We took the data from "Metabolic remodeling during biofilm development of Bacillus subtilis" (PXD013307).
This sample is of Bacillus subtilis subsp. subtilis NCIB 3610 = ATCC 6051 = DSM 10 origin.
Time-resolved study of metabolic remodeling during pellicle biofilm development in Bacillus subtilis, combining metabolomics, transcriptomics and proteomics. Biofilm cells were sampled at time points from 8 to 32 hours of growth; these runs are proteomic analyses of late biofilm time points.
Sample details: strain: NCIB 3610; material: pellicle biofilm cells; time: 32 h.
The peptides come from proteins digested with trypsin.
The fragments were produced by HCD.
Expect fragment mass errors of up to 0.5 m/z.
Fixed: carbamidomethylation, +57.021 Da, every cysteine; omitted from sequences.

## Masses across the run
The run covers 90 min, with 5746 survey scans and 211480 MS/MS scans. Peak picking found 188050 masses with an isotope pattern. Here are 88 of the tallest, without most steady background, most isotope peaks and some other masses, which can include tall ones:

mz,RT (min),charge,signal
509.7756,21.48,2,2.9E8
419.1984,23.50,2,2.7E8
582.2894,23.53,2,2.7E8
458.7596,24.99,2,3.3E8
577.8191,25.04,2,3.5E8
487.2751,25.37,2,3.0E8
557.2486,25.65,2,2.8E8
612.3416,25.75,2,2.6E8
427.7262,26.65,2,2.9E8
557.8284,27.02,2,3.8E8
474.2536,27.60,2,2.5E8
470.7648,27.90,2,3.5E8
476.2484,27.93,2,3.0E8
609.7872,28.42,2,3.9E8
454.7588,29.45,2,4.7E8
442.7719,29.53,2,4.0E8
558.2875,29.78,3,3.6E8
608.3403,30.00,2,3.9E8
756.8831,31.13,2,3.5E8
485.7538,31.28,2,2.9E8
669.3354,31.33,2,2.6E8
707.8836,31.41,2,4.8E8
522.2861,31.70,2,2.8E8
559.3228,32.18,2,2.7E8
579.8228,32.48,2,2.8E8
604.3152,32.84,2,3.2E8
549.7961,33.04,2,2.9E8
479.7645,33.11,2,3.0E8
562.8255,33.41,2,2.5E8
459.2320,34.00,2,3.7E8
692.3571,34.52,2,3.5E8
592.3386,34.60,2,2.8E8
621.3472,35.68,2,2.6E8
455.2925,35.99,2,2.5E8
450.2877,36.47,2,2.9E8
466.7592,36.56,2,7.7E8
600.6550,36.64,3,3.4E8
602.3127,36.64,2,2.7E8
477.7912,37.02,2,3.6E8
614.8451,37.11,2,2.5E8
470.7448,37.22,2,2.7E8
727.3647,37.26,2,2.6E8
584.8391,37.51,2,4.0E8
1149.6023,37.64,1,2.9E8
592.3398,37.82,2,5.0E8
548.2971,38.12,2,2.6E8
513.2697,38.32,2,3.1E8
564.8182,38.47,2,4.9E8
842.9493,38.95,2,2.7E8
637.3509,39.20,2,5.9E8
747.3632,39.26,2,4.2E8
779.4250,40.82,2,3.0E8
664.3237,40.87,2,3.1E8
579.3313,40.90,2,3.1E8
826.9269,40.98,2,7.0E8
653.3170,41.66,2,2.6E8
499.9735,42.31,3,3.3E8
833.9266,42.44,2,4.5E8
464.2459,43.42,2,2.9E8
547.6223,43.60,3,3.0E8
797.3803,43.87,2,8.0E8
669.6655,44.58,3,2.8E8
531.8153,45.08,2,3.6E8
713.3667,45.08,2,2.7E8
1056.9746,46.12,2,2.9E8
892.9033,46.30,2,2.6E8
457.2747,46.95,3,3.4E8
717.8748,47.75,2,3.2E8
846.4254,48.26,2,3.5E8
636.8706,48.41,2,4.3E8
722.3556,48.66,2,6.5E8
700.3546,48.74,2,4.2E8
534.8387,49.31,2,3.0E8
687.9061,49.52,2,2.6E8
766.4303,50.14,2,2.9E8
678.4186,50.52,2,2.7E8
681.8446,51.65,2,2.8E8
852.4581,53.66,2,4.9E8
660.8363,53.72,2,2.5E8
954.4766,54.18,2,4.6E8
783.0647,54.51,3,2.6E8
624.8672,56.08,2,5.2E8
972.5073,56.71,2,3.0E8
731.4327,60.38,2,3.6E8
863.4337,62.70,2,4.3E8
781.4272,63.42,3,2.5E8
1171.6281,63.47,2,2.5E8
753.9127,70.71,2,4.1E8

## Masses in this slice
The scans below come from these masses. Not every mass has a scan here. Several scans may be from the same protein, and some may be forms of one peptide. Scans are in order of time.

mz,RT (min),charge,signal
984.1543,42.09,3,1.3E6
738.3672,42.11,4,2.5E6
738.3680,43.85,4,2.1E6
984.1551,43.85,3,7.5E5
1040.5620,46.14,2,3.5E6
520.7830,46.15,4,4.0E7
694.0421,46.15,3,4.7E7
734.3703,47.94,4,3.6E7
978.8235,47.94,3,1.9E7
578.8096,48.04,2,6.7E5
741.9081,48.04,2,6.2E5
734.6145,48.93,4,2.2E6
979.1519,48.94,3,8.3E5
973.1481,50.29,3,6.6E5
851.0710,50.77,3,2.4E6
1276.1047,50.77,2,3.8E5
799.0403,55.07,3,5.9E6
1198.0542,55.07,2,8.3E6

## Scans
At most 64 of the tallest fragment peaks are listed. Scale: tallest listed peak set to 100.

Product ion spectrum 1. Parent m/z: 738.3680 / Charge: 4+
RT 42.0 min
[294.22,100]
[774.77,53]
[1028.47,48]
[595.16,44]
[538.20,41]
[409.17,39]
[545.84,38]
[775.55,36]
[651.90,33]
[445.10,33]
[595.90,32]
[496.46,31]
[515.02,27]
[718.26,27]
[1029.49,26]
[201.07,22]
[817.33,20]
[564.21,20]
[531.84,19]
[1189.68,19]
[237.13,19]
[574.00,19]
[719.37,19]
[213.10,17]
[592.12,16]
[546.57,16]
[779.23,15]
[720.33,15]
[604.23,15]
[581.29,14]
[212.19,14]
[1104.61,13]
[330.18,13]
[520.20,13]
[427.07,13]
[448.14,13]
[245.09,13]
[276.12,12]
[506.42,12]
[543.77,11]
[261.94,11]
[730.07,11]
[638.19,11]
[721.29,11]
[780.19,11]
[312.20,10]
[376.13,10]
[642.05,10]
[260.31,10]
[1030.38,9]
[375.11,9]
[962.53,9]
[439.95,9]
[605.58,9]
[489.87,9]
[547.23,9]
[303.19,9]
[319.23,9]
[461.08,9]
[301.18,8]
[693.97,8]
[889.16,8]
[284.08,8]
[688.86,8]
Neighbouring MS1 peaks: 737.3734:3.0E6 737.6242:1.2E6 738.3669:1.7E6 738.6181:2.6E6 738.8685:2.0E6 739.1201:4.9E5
Annotated peaks:
| m/z | ion |
|---|---|
| 319.23 | y3 |
| 448.14 | y4 |
| 547.23 | y5 |
| 604.23 | y6 |
| 718.26 | y7 |
| 817.33 | y8 |
| 409.17 | y8²⁺ |
| 1028.47 | y10 |
| 515.02 | y10²⁺ |
| 213.10 | b2 |
| 779.23 | b6 |
| 496.46 | b8²⁺ |
| 545.84 | b9²⁺ |
| 1189.68 | b10 |
| 595.16 | b10²⁺ |
| 651.90 | b11²⁺ |
| 774.77 | b13²⁺ |
| 301.18 | y3-H2O |
| 1029.49 | y10+i |
First choice: IVEHYHPDVVIMDINM[Oxidation]PNVNGVEATK
Confidence in the match: 0.85
Runners-up: IVEHYHPDVVIM[Oxidation]DINMPNVNGVEATK (prob. 0.15)
Source protein: Transcriptional regulatory protein DegU (degU, P13800)

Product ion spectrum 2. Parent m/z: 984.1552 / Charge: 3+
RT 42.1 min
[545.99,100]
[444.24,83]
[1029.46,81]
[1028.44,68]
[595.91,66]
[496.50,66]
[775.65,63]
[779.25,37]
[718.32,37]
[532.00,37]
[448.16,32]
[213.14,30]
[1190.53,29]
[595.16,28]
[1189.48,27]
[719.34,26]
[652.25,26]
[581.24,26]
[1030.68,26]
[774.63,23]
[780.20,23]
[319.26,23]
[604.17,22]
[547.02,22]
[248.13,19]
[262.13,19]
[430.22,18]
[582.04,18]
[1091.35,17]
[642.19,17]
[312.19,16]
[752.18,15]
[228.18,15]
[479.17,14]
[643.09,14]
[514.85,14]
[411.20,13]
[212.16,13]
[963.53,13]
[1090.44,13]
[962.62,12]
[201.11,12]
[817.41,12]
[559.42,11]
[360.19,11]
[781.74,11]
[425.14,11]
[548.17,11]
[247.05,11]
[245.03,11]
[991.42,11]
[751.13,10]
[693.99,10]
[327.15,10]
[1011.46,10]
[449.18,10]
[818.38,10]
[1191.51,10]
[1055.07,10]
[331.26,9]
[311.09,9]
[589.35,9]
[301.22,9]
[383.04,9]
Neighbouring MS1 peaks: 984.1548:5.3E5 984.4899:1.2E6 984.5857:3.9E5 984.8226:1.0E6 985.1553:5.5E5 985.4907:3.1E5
The same neutral mass as scan 1, in a different charge state and at about the same time. Recurring here: that scan's b10²⁺, y3, y4, y6, y7, y8, y10 and y10²⁺.
Annotated peaks:
| m/z | ion |
|---|---|
| 248.13 | y2 |
| 319.26 | y3 |
| 448.16 | y4 |
| 604.17 | y6 |
| 718.32 | y7 |
| 817.41 | y8 |
| 1028.44 | y10 |
| 514.85 | y10²⁺ |
| 213.14 | b2 |
| 479.17 | b4 |
| 642.19 | b5 |
| 779.25 | b6 |
| 991.42 | b8 |
| 496.50 | b8²⁺ |
| 1090.44 | b9 |
| 545.99 | b9²⁺ |
| 1189.48 | b10 |
| 595.16 | b10²⁺ |
| 1011.46 | y10-NH3 |
| 449.18 | y4+i |
| 780.20 | b6+i |
First choice: IVEHYHPDVVIMDINM[Oxidation]PNVNGVEATK
Confidence in the match: 0.80
Runners-up: IVEHYHPDVVIM[Oxidation]DINMPNVNGVEATK (prob. 0.20)
Source protein: Transcriptional regulatory protein DegU (degU, P13800)

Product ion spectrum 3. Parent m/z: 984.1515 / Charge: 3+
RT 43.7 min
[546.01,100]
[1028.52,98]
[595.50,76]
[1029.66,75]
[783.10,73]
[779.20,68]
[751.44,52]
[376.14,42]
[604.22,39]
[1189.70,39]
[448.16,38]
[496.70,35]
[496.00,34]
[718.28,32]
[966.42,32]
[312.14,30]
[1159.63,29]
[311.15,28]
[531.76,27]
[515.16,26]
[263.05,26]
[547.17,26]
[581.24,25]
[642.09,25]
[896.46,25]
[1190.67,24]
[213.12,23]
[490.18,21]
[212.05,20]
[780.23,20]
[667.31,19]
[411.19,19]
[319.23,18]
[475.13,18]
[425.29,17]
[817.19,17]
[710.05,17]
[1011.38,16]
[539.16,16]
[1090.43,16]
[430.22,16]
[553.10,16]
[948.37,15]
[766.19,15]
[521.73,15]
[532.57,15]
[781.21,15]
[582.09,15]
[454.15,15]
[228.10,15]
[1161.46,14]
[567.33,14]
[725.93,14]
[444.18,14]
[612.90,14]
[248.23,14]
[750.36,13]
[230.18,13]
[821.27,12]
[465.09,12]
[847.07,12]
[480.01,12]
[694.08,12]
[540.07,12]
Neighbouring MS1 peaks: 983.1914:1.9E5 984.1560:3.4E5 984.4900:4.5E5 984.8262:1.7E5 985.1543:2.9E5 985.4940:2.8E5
The same neutral mass as scan 1, in a different charge state, but 2 min later. A modification may sit on another residue here, which would move the fragments between the two sites. Recurring here: scan 1's b10, b10²⁺, y3, y4, y6, y7, y8 and y10.
Annotated peaks:
| m/z | ion |
|---|---|
| 248.23 | y2 |
| 319.23 | y3 |
| 448.16 | y4 |
| 604.22 | y6 |
| 718.28 | y7 |
| 817.19 | y8 |
| 1028.52 | y10 |
| 1159.63 | y11 |
| 694.08 | y13²⁺ |
| 751.44 | y14²⁺ |
| 213.12 | b2 |
| 779.20 | b6 |
| 496.70 | b8²⁺ |
| 1090.43 | b9 |
| 546.01 | b9²⁺ |
| 1189.70 | b10 |
| 595.50 | b10²⁺ |
| 896.46 | b15²⁺ |
| 1011.38 | y10-NH3 |
| 783.10 | b13²⁺ or b20³⁺ |
| 780.23 | b6+i |
| 1029.66 | y10+i |
| 1190.67 | b10+i |
First choice: IVEHYHPDVVIM[Oxidation]DINMPNVNGVEATK
Confidence in the match: 0.99
Runners-up: none in contention
Source protein: Transcriptional regulatory protein DegU (degU, P13800)

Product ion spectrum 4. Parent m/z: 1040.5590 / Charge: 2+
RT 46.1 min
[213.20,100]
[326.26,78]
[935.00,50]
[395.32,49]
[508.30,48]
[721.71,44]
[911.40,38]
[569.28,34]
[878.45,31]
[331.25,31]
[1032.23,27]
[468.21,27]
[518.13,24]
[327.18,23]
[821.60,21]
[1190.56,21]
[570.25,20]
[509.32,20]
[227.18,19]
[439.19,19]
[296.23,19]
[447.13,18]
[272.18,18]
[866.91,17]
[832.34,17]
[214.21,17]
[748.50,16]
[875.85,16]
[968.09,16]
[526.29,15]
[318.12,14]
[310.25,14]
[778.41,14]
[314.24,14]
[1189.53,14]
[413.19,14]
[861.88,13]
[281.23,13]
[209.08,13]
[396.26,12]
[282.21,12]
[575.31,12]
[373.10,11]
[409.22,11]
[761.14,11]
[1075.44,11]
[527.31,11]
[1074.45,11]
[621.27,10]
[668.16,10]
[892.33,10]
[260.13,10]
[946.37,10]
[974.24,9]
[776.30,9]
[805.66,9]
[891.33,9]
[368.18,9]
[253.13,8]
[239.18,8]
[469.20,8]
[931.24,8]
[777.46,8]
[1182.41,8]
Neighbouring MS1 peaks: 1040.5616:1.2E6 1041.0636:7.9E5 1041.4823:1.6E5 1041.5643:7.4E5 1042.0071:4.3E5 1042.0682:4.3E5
Annotated peaks:
| m/z | ion |
|---|---|
| 260.13 | y2 |
| 331.25 | y3 |
| 468.21 | y4 |
| 569.28 | y5 |
| 668.16 | y6 |
| 1074.45 | y9 |
| 1189.53 | y10 |
| 721.71 | y12²⁺ |
| 821.60 | y14²⁺ |
| 213.20 | b2 |
| 326.26 | b3 |
| 439.19 | b4 |
| 526.29 | b5 |
| 776.30 | b7 |
| 891.33 | b8 |
| 911.40 | b16²⁺ |
| 314.24 | y3-NH3 |
| 508.30 | b5-H2O |
| 621.27 | b6-H2O |
| 748.50 | a7 |
| 469.20 | y4+i |
| 509.32 | b5-H2O+i |
First choice: VIILSIHDDENYVTHALK
Confidence in the match: 0.99
Runners-up: none in contention
Source protein: Transcriptional regulatory protein DegU (degU, P13800)

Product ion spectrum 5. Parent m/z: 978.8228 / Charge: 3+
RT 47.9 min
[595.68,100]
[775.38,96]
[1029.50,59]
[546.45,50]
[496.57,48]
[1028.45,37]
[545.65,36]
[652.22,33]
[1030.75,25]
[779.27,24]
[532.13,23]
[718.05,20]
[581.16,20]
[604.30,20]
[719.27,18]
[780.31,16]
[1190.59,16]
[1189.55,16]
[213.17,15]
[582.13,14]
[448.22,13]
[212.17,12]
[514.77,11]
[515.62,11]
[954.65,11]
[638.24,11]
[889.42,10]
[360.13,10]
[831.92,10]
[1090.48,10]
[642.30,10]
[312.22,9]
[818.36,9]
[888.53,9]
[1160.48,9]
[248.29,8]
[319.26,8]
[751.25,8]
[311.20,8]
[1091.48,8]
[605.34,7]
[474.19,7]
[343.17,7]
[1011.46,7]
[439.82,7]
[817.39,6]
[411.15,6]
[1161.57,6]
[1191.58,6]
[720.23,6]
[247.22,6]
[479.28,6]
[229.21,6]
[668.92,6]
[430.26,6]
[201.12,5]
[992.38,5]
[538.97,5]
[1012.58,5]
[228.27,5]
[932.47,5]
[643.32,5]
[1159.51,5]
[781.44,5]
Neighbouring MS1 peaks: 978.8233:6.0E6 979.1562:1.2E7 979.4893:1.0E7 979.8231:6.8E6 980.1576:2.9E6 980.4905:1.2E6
Relative to scan 3, this peptide measures about 15.99 Da lighter. Recurring here: scan 3's b10, b10²⁺, y3, y4, y6, y8, y10 and y11. Moved by the same mass, divided by the ion's charge: scan 3's b15²⁺ to 888.53.
Annotated peaks:
| m/z | ion |
|---|---|
| 319.26 | y3 |
| 448.22 | y4 |
| 604.30 | y6 |
| 360.13 | y7²⁺ |
| 817.39 | y8 |
| 1028.45 | y10 |
| 514.77 | y10²⁺ |
| 1159.51 | y11 |
| 213.17 | b2 |
| 479.28 | b4 |
| 642.30 | b5 |
| 779.27 | b6 |
| 496.57 | b8²⁺ |
| 1090.48 | b9 |
| 545.65 | b9²⁺ |
| 1189.55 | b10 |
| 595.68 | b10²⁺ |
| 652.22 | b11²⁺ |
| 831.92 | b14²⁺ |
| 888.53 | b15²⁺ |
| 430.26 | y4-H2O |
| 1011.46 | y10-NH3 |
| 605.34 | y6+i |
| 643.32 | b5+i |
| 1012.58 | y10-NH3+i |
| 1091.48 | b9+i |
First choice: IVEHYHPDVVIMDINMPNVNGVEATK
Confidence in the match: 0.99
Runners-up: none in contention
Source protein: Transcriptional regulatory protein DegU (degU, P13800)

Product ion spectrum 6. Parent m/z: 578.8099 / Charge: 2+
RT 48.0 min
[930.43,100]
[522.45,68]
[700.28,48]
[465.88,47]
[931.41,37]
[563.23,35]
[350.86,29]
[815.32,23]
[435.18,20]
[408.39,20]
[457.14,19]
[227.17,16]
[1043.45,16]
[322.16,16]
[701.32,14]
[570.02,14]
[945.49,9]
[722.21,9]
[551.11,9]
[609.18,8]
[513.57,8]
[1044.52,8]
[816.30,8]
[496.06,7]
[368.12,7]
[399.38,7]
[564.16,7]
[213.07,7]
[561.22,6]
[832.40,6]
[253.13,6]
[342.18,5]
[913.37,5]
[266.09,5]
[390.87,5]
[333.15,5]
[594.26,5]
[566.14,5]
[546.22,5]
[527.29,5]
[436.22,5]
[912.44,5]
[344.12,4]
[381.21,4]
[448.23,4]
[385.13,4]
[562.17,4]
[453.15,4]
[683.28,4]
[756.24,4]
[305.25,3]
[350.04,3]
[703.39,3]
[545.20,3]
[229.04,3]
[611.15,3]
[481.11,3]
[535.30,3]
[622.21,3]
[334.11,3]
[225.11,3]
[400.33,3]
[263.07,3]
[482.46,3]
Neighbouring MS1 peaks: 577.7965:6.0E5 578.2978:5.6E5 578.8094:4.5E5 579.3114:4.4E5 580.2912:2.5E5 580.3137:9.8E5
Annotated peaks:
| m/z | ion |
|---|---|
| 322.16 | y2 |
| 435.18 | y3 |
| 563.23 | y4 |
| 700.28 | y5 |
| 350.86 | y5²⁺ |
| 815.32 | y6 |
| 408.39 | y6²⁺ |
| 930.43 | y7 |
| 465.88 | y7²⁺ |
| 1043.45 | y8 |
| 522.45 | y8²⁺ |
| 227.17 | b2 |
| 342.18 | b3 |
| 457.14 | b4 |
| 594.26 | b5 |
| 722.21 | b6 |
| 545.20 | y4-H2O |
| 546.22 | y4-NH3 |
| 683.28 | y5-NH3 |
| 912.44 | y7-H2O |
| 913.37 | y7-NH3 |
| 570.02 | parent-H2O²⁺ |
| 436.22 | y3+i |
| 564.16 | y4+i |
| 701.32 | y5+i |
| 816.30 | y6+i |
| 931.41 | y7+i |
| 1044.52 | y8+i |
First choice: IIDDHQLFR
Confidence in the match: 0.99
Runners-up: none in contention
Source protein: Transcriptional regulatory protein DegU (degU, P13800)

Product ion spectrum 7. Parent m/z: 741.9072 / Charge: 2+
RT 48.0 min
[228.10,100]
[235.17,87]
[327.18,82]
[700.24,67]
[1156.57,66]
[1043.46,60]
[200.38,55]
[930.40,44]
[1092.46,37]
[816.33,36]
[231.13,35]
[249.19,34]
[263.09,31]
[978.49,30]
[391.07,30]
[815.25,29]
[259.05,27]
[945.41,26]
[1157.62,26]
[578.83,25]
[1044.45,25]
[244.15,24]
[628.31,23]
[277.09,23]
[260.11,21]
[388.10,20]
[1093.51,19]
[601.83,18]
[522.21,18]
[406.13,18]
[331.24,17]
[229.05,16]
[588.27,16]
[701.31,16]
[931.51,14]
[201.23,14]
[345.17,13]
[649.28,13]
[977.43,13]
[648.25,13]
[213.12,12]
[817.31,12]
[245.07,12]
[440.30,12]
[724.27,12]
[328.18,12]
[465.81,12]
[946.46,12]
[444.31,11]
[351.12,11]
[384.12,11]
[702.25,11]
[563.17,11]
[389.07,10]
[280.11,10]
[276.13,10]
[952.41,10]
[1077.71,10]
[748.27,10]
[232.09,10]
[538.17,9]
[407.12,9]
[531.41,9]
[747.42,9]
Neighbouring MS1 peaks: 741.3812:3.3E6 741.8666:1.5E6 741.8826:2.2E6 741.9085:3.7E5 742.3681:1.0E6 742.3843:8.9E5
Relative to scan 6, the neutral mass is about 326.19 Da heavier. The two peak together, so the shorter may have broken off the longer in the ion source. Recurring here: scan 6's y4, y5, y6, y7, y7²⁺, y8 and y8²⁺.
Annotated peaks:
| m/z | ion |
|---|---|
| 563.17 | y4 |
| 700.24 | y5 |
| 815.25 | y6 |
| 930.40 | y7 |
| 465.81 | y7²⁺ |
| 1043.46 | y8 |
| 522.21 | y8²⁺ |
| 1156.57 | y9 |
| 578.83 | y9²⁺ |
| 628.31 | y10²⁺ |
| 228.10 | b2 |
| 327.18 | b3 |
| 440.30 | b4 |
| 701.31 | y5+i |
| 931.51 | y7+i |
| 1044.45 | y8+i |
| 1157.62 | y9+i |
First choice: NIVIIDDHQLFR
Confidence in the match: 0.99
Runners-up: none in contention
Source protein: Transcriptional regulatory protein DegU (degU, P13800)

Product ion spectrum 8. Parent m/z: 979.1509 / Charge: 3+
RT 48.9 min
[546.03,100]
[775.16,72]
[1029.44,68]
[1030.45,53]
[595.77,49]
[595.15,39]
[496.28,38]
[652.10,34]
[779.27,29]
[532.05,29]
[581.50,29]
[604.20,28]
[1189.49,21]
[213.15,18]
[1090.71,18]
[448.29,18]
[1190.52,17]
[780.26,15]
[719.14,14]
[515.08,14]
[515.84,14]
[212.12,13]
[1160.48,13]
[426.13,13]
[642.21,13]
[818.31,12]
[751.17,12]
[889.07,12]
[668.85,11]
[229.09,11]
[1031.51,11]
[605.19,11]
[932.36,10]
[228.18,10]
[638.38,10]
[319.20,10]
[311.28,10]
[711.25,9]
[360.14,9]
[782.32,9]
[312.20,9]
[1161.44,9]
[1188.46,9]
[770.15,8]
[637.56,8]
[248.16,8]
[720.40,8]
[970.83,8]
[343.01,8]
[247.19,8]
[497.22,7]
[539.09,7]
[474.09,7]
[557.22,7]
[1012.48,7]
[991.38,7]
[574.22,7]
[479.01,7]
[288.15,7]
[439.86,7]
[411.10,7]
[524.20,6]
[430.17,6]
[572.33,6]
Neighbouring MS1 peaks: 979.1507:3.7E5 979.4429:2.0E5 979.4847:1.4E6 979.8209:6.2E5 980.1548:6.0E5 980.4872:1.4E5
Compared with scan 5, this peptide measures about 0.98 Da heavier. The peaks in common include that scan's b9²⁺, b10, b10²⁺, b11²⁺, y3, y4, y6 and y7²⁺.
Annotated peaks:
| m/z | ion |
|---|---|
| 248.16 | y2 |
| 319.20 | y3 |
| 448.29 | y4 |
| 604.20 | y6 |
| 719.14 | y7 |
| 360.14 | y7²⁺ |
| 818.31 | y8 |
| 932.36 | y9 |
| 1029.44 | y10 |
| 1160.48 | y11 |
| 213.15 | b2 |
| 642.21 | b5 |
| 779.27 | b6 |
| 991.38 | b8 |
| 496.28 | b8²⁺ |
| 546.03 | b9²⁺ |
| 1189.49 | b10 |
| 595.77 | b10²⁺ |
| 652.10 | b11²⁺ |
| 775.16 | b13²⁺ |
| 668.85 | b17³⁺ |
| 430.17 | y4-H2O |
| 1012.48 | y10-NH3 |
| 605.19 | y6+i |
| 780.26 | b6+i |
| 1161.44 | y11+i |
| 1190.52 | b10+i |
First choice: IVEHYHPDVVIMDINMPNVN[Deamidated]GVEATK
Confidence in the match: 0.95
Runners-up: none in contention
Source protein: Transcriptional regulatory protein DegU (degU, P13800)

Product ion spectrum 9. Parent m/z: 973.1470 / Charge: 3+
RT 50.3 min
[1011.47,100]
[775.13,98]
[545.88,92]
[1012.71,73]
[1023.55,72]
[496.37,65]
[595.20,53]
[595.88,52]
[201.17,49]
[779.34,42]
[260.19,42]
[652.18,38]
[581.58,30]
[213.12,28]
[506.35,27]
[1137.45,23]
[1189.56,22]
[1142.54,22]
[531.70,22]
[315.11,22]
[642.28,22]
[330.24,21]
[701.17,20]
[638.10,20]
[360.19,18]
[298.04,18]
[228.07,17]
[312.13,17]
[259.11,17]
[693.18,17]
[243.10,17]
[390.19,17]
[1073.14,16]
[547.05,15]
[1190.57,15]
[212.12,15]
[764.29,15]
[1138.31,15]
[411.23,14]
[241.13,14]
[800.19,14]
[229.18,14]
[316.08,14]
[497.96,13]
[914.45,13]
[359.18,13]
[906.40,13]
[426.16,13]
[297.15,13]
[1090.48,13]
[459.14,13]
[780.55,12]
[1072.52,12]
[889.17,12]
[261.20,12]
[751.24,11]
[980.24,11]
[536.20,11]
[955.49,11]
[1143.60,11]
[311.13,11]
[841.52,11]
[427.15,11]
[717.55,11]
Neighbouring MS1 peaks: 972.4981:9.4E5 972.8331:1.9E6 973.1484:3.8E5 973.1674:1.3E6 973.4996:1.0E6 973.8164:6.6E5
Relative to scan 5, this peptide measures about 17.03 Da lighter. Shared peaks include that scan's b5, b6, b8²⁺, b9, b9²⁺, b10, b10²⁺ and b11²⁺. Shifted by that mass, divided by the ion's charge: that scan's y10 to 1011.47, y10²⁺ to 506.35, y11 to 1142.54.
Annotated peaks:
| m/z | ion |
|---|---|
| 914.45 | y9 |
| 1011.47 | y10 |
| 506.35 | y10²⁺ |
| 1142.54 | y11 |
| 213.12 | b2 |
| 642.28 | b5 |
| 779.34 | b6 |
| 390.19 | b6²⁺ |
| 496.37 | b8²⁺ |
| 1090.48 | b9 |
| 545.88 | b9²⁺ |
| 1189.56 | b10 |
| 595.20 | b10²⁺ |
| 652.18 | b11²⁺ |
| 717.55 | b12²⁺ |
| 775.13 | b13²⁺ |
| 1072.52 | b9-H2O |
| 1143.60 | y11+i |
| 1190.57 | b10+i |
First choice: IVEHYHPDVVIMDINMPNVN[Ammonia-loss]GVEATK
Confidence in the match: 0.65
Runners-up: IVEHYHPDVVIMDINMPN[Ammonia-loss]VNGVEATK (prob. 0.05)
Source protein: Transcriptional regulatory protein DegU (degU, P13800), if the peptide is right

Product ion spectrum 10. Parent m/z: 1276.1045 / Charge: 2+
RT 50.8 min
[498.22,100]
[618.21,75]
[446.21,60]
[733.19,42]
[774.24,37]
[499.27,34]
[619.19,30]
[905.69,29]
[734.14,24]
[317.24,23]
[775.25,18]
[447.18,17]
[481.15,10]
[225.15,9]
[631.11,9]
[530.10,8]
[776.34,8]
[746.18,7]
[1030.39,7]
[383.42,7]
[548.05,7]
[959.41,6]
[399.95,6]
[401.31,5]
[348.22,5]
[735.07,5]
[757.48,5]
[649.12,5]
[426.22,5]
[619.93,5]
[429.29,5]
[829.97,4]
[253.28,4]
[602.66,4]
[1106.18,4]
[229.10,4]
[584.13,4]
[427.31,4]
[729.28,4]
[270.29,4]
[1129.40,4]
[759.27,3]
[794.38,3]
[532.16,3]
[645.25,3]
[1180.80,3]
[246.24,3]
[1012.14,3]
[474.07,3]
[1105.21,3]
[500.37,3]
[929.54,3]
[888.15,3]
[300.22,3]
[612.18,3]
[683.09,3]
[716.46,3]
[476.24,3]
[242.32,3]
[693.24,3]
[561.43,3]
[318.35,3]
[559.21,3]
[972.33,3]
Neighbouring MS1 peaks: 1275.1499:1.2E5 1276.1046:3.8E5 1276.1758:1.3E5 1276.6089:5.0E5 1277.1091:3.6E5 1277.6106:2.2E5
Annotated peaks:
| m/z | ion |
|---|---|
| 246.24 | y2 |
| 317.24 | y3 |
| 446.21 | y4 |
| 618.21 | y6 |
| 733.19 | y7 |
| 270.29 | b2 |
| 383.42 | b3 |
| 498.22 | b4 |
| 645.25 | b5 |
| 774.24 | b6 |
| 972.33 | b8 |
| 229.10 | y2-NH3 |
| 300.22 | y3-NH3 |
| 481.15 | b4-NH3 |
| 757.48 | b6-NH3 |
| 447.18 | y4+i |
| 499.27 | b4+i |
| 619.19 | y6+i |
| 734.14 | y7+i |
| 775.25 | b6+i |
First choice: RILDFEPTFEVVAEGDDGDEAAR
Confidence in the match: 0.99
Runners-up: none in contention
Source protein: Transcriptional regulatory protein DegU (degU, P13800)

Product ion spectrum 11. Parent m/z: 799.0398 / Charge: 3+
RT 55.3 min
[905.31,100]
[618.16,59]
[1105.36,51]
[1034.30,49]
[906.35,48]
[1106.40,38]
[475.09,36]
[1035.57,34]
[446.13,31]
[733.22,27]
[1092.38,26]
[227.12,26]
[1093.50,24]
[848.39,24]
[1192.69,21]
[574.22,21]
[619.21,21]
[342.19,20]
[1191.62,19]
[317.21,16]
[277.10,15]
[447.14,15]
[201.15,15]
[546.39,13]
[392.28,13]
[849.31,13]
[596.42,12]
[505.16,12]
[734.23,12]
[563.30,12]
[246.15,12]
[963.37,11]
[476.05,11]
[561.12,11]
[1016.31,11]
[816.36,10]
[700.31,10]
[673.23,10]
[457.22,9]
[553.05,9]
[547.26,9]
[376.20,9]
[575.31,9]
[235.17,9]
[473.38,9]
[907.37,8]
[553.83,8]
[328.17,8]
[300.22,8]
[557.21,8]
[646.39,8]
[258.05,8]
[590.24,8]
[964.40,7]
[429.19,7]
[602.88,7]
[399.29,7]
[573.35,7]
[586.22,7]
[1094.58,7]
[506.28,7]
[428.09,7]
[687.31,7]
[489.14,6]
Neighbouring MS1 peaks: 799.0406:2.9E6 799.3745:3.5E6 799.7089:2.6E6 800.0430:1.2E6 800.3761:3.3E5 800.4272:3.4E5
Relative to scan 10, the neutral mass is about 156.10 Da lighter. Recurring here: that scan's y2, y3, y4 and y7. Moved by the same mass: that scan's b3 to 227.12 (b2 here), b4 to 342.19 (b3 here), b5 to 489.14 (b4 here), b8 to 816.36 (b7 here).
Annotated peaks:
| m/z | ion |
|---|---|
| 246.15 | y2 |
| 317.21 | y3 |
| 446.13 | y4 |
| 561.12 | y5 |
| 733.22 | y7 |
| 848.39 | y8 |
| 905.31 | y9 |
| 1034.30 | y10 |
| 1105.36 | y11 |
| 553.05 | y11²⁺ |
| 602.88 | y12²⁺ |
| 227.12 | b2 |
| 342.19 | b3 |
| 489.14 | b4 |
| 816.36 | b7 |
| 963.37 | b8 |
| 1092.38 | b9 |
| 1191.62 | b10 |
| 428.09 | y4-H2O |
| 429.19 | y4-NH3 |
| 1016.31 | y10-H2O |
| 590.24 | a5 |
| 687.31 | a6 |
| 618.16 | y6 or b5 |
| 734.23 | y7+i |
| 849.31 | y8+i |
| 906.35 | y9+i |
| 964.40 | b8+i |
| 1106.40 | y11+i |
First choice: ILDFEPTFEVVAEGDDGDEAAR
Confidence in the match: 0.99
Runners-up: none in contention
Source protein: Transcriptional regulatory protein DegU (degU, P13800)

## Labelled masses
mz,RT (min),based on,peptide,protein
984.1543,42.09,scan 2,IVEHYHPDVVIMDINM[Oxidation]PNVNGVEATK (site uncertain),degU
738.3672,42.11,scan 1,IVEHYHPDVVIMDINM[Oxidation]PNVNGVEATK (site uncertain),degU
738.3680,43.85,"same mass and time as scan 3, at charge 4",IVEHYHPDVVIM[Oxidation]DINMPNVNGVEATK,degU
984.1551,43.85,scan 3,IVEHYHPDVVIM[Oxidation]DINMPNVNGVEATK,degU
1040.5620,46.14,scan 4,VIILSIHDDENYVTHALK,degU
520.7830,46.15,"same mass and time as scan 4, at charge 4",VIILSIHDDENYVTHALK,degU
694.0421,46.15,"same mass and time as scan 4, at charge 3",VIILSIHDDENYVTHALK,degU
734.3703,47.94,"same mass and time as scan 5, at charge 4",IVEHYHPDVVIMDINMPNVNGVEATK,degU
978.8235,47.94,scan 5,IVEHYHPDVVIMDINMPNVNGVEATK,degU
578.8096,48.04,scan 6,IIDDHQLFR,degU
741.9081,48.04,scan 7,NIVIIDDHQLFR,degU
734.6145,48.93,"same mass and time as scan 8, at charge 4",IVEHYHPDVVIMDINMPNVN[Deamidated]GVEATK,degU
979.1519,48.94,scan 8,IVEHYHPDVVIMDINMPNVN[Deamidated]GVEATK,degU
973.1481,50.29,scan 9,IVEHYHPDVVIMDINMPNVN[Ammonia-loss]GVEATK (uncertain),"degU, if the peptide is right"
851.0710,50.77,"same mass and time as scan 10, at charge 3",RILDFEPTFEVVAEGDDGDEAAR,degU
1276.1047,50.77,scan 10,RILDFEPTFEVVAEGDDGDEAAR,degU
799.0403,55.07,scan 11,ILDFEPTFEVVAEGDDGDEAAR,degU
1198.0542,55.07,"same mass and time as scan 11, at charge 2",ILDFEPTFEVVAEGDDGDEAAR,degU

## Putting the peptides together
- Scans 1, 2, 3, 4, 5, 6, 7, 8, 10 and 11: 6 peptides of Transcriptional regulatory protein DegU (degU, P13800). These scans cover residues 5-16, 21-69 and 80-97 of its 229 residues. Scan 9 may belong here too.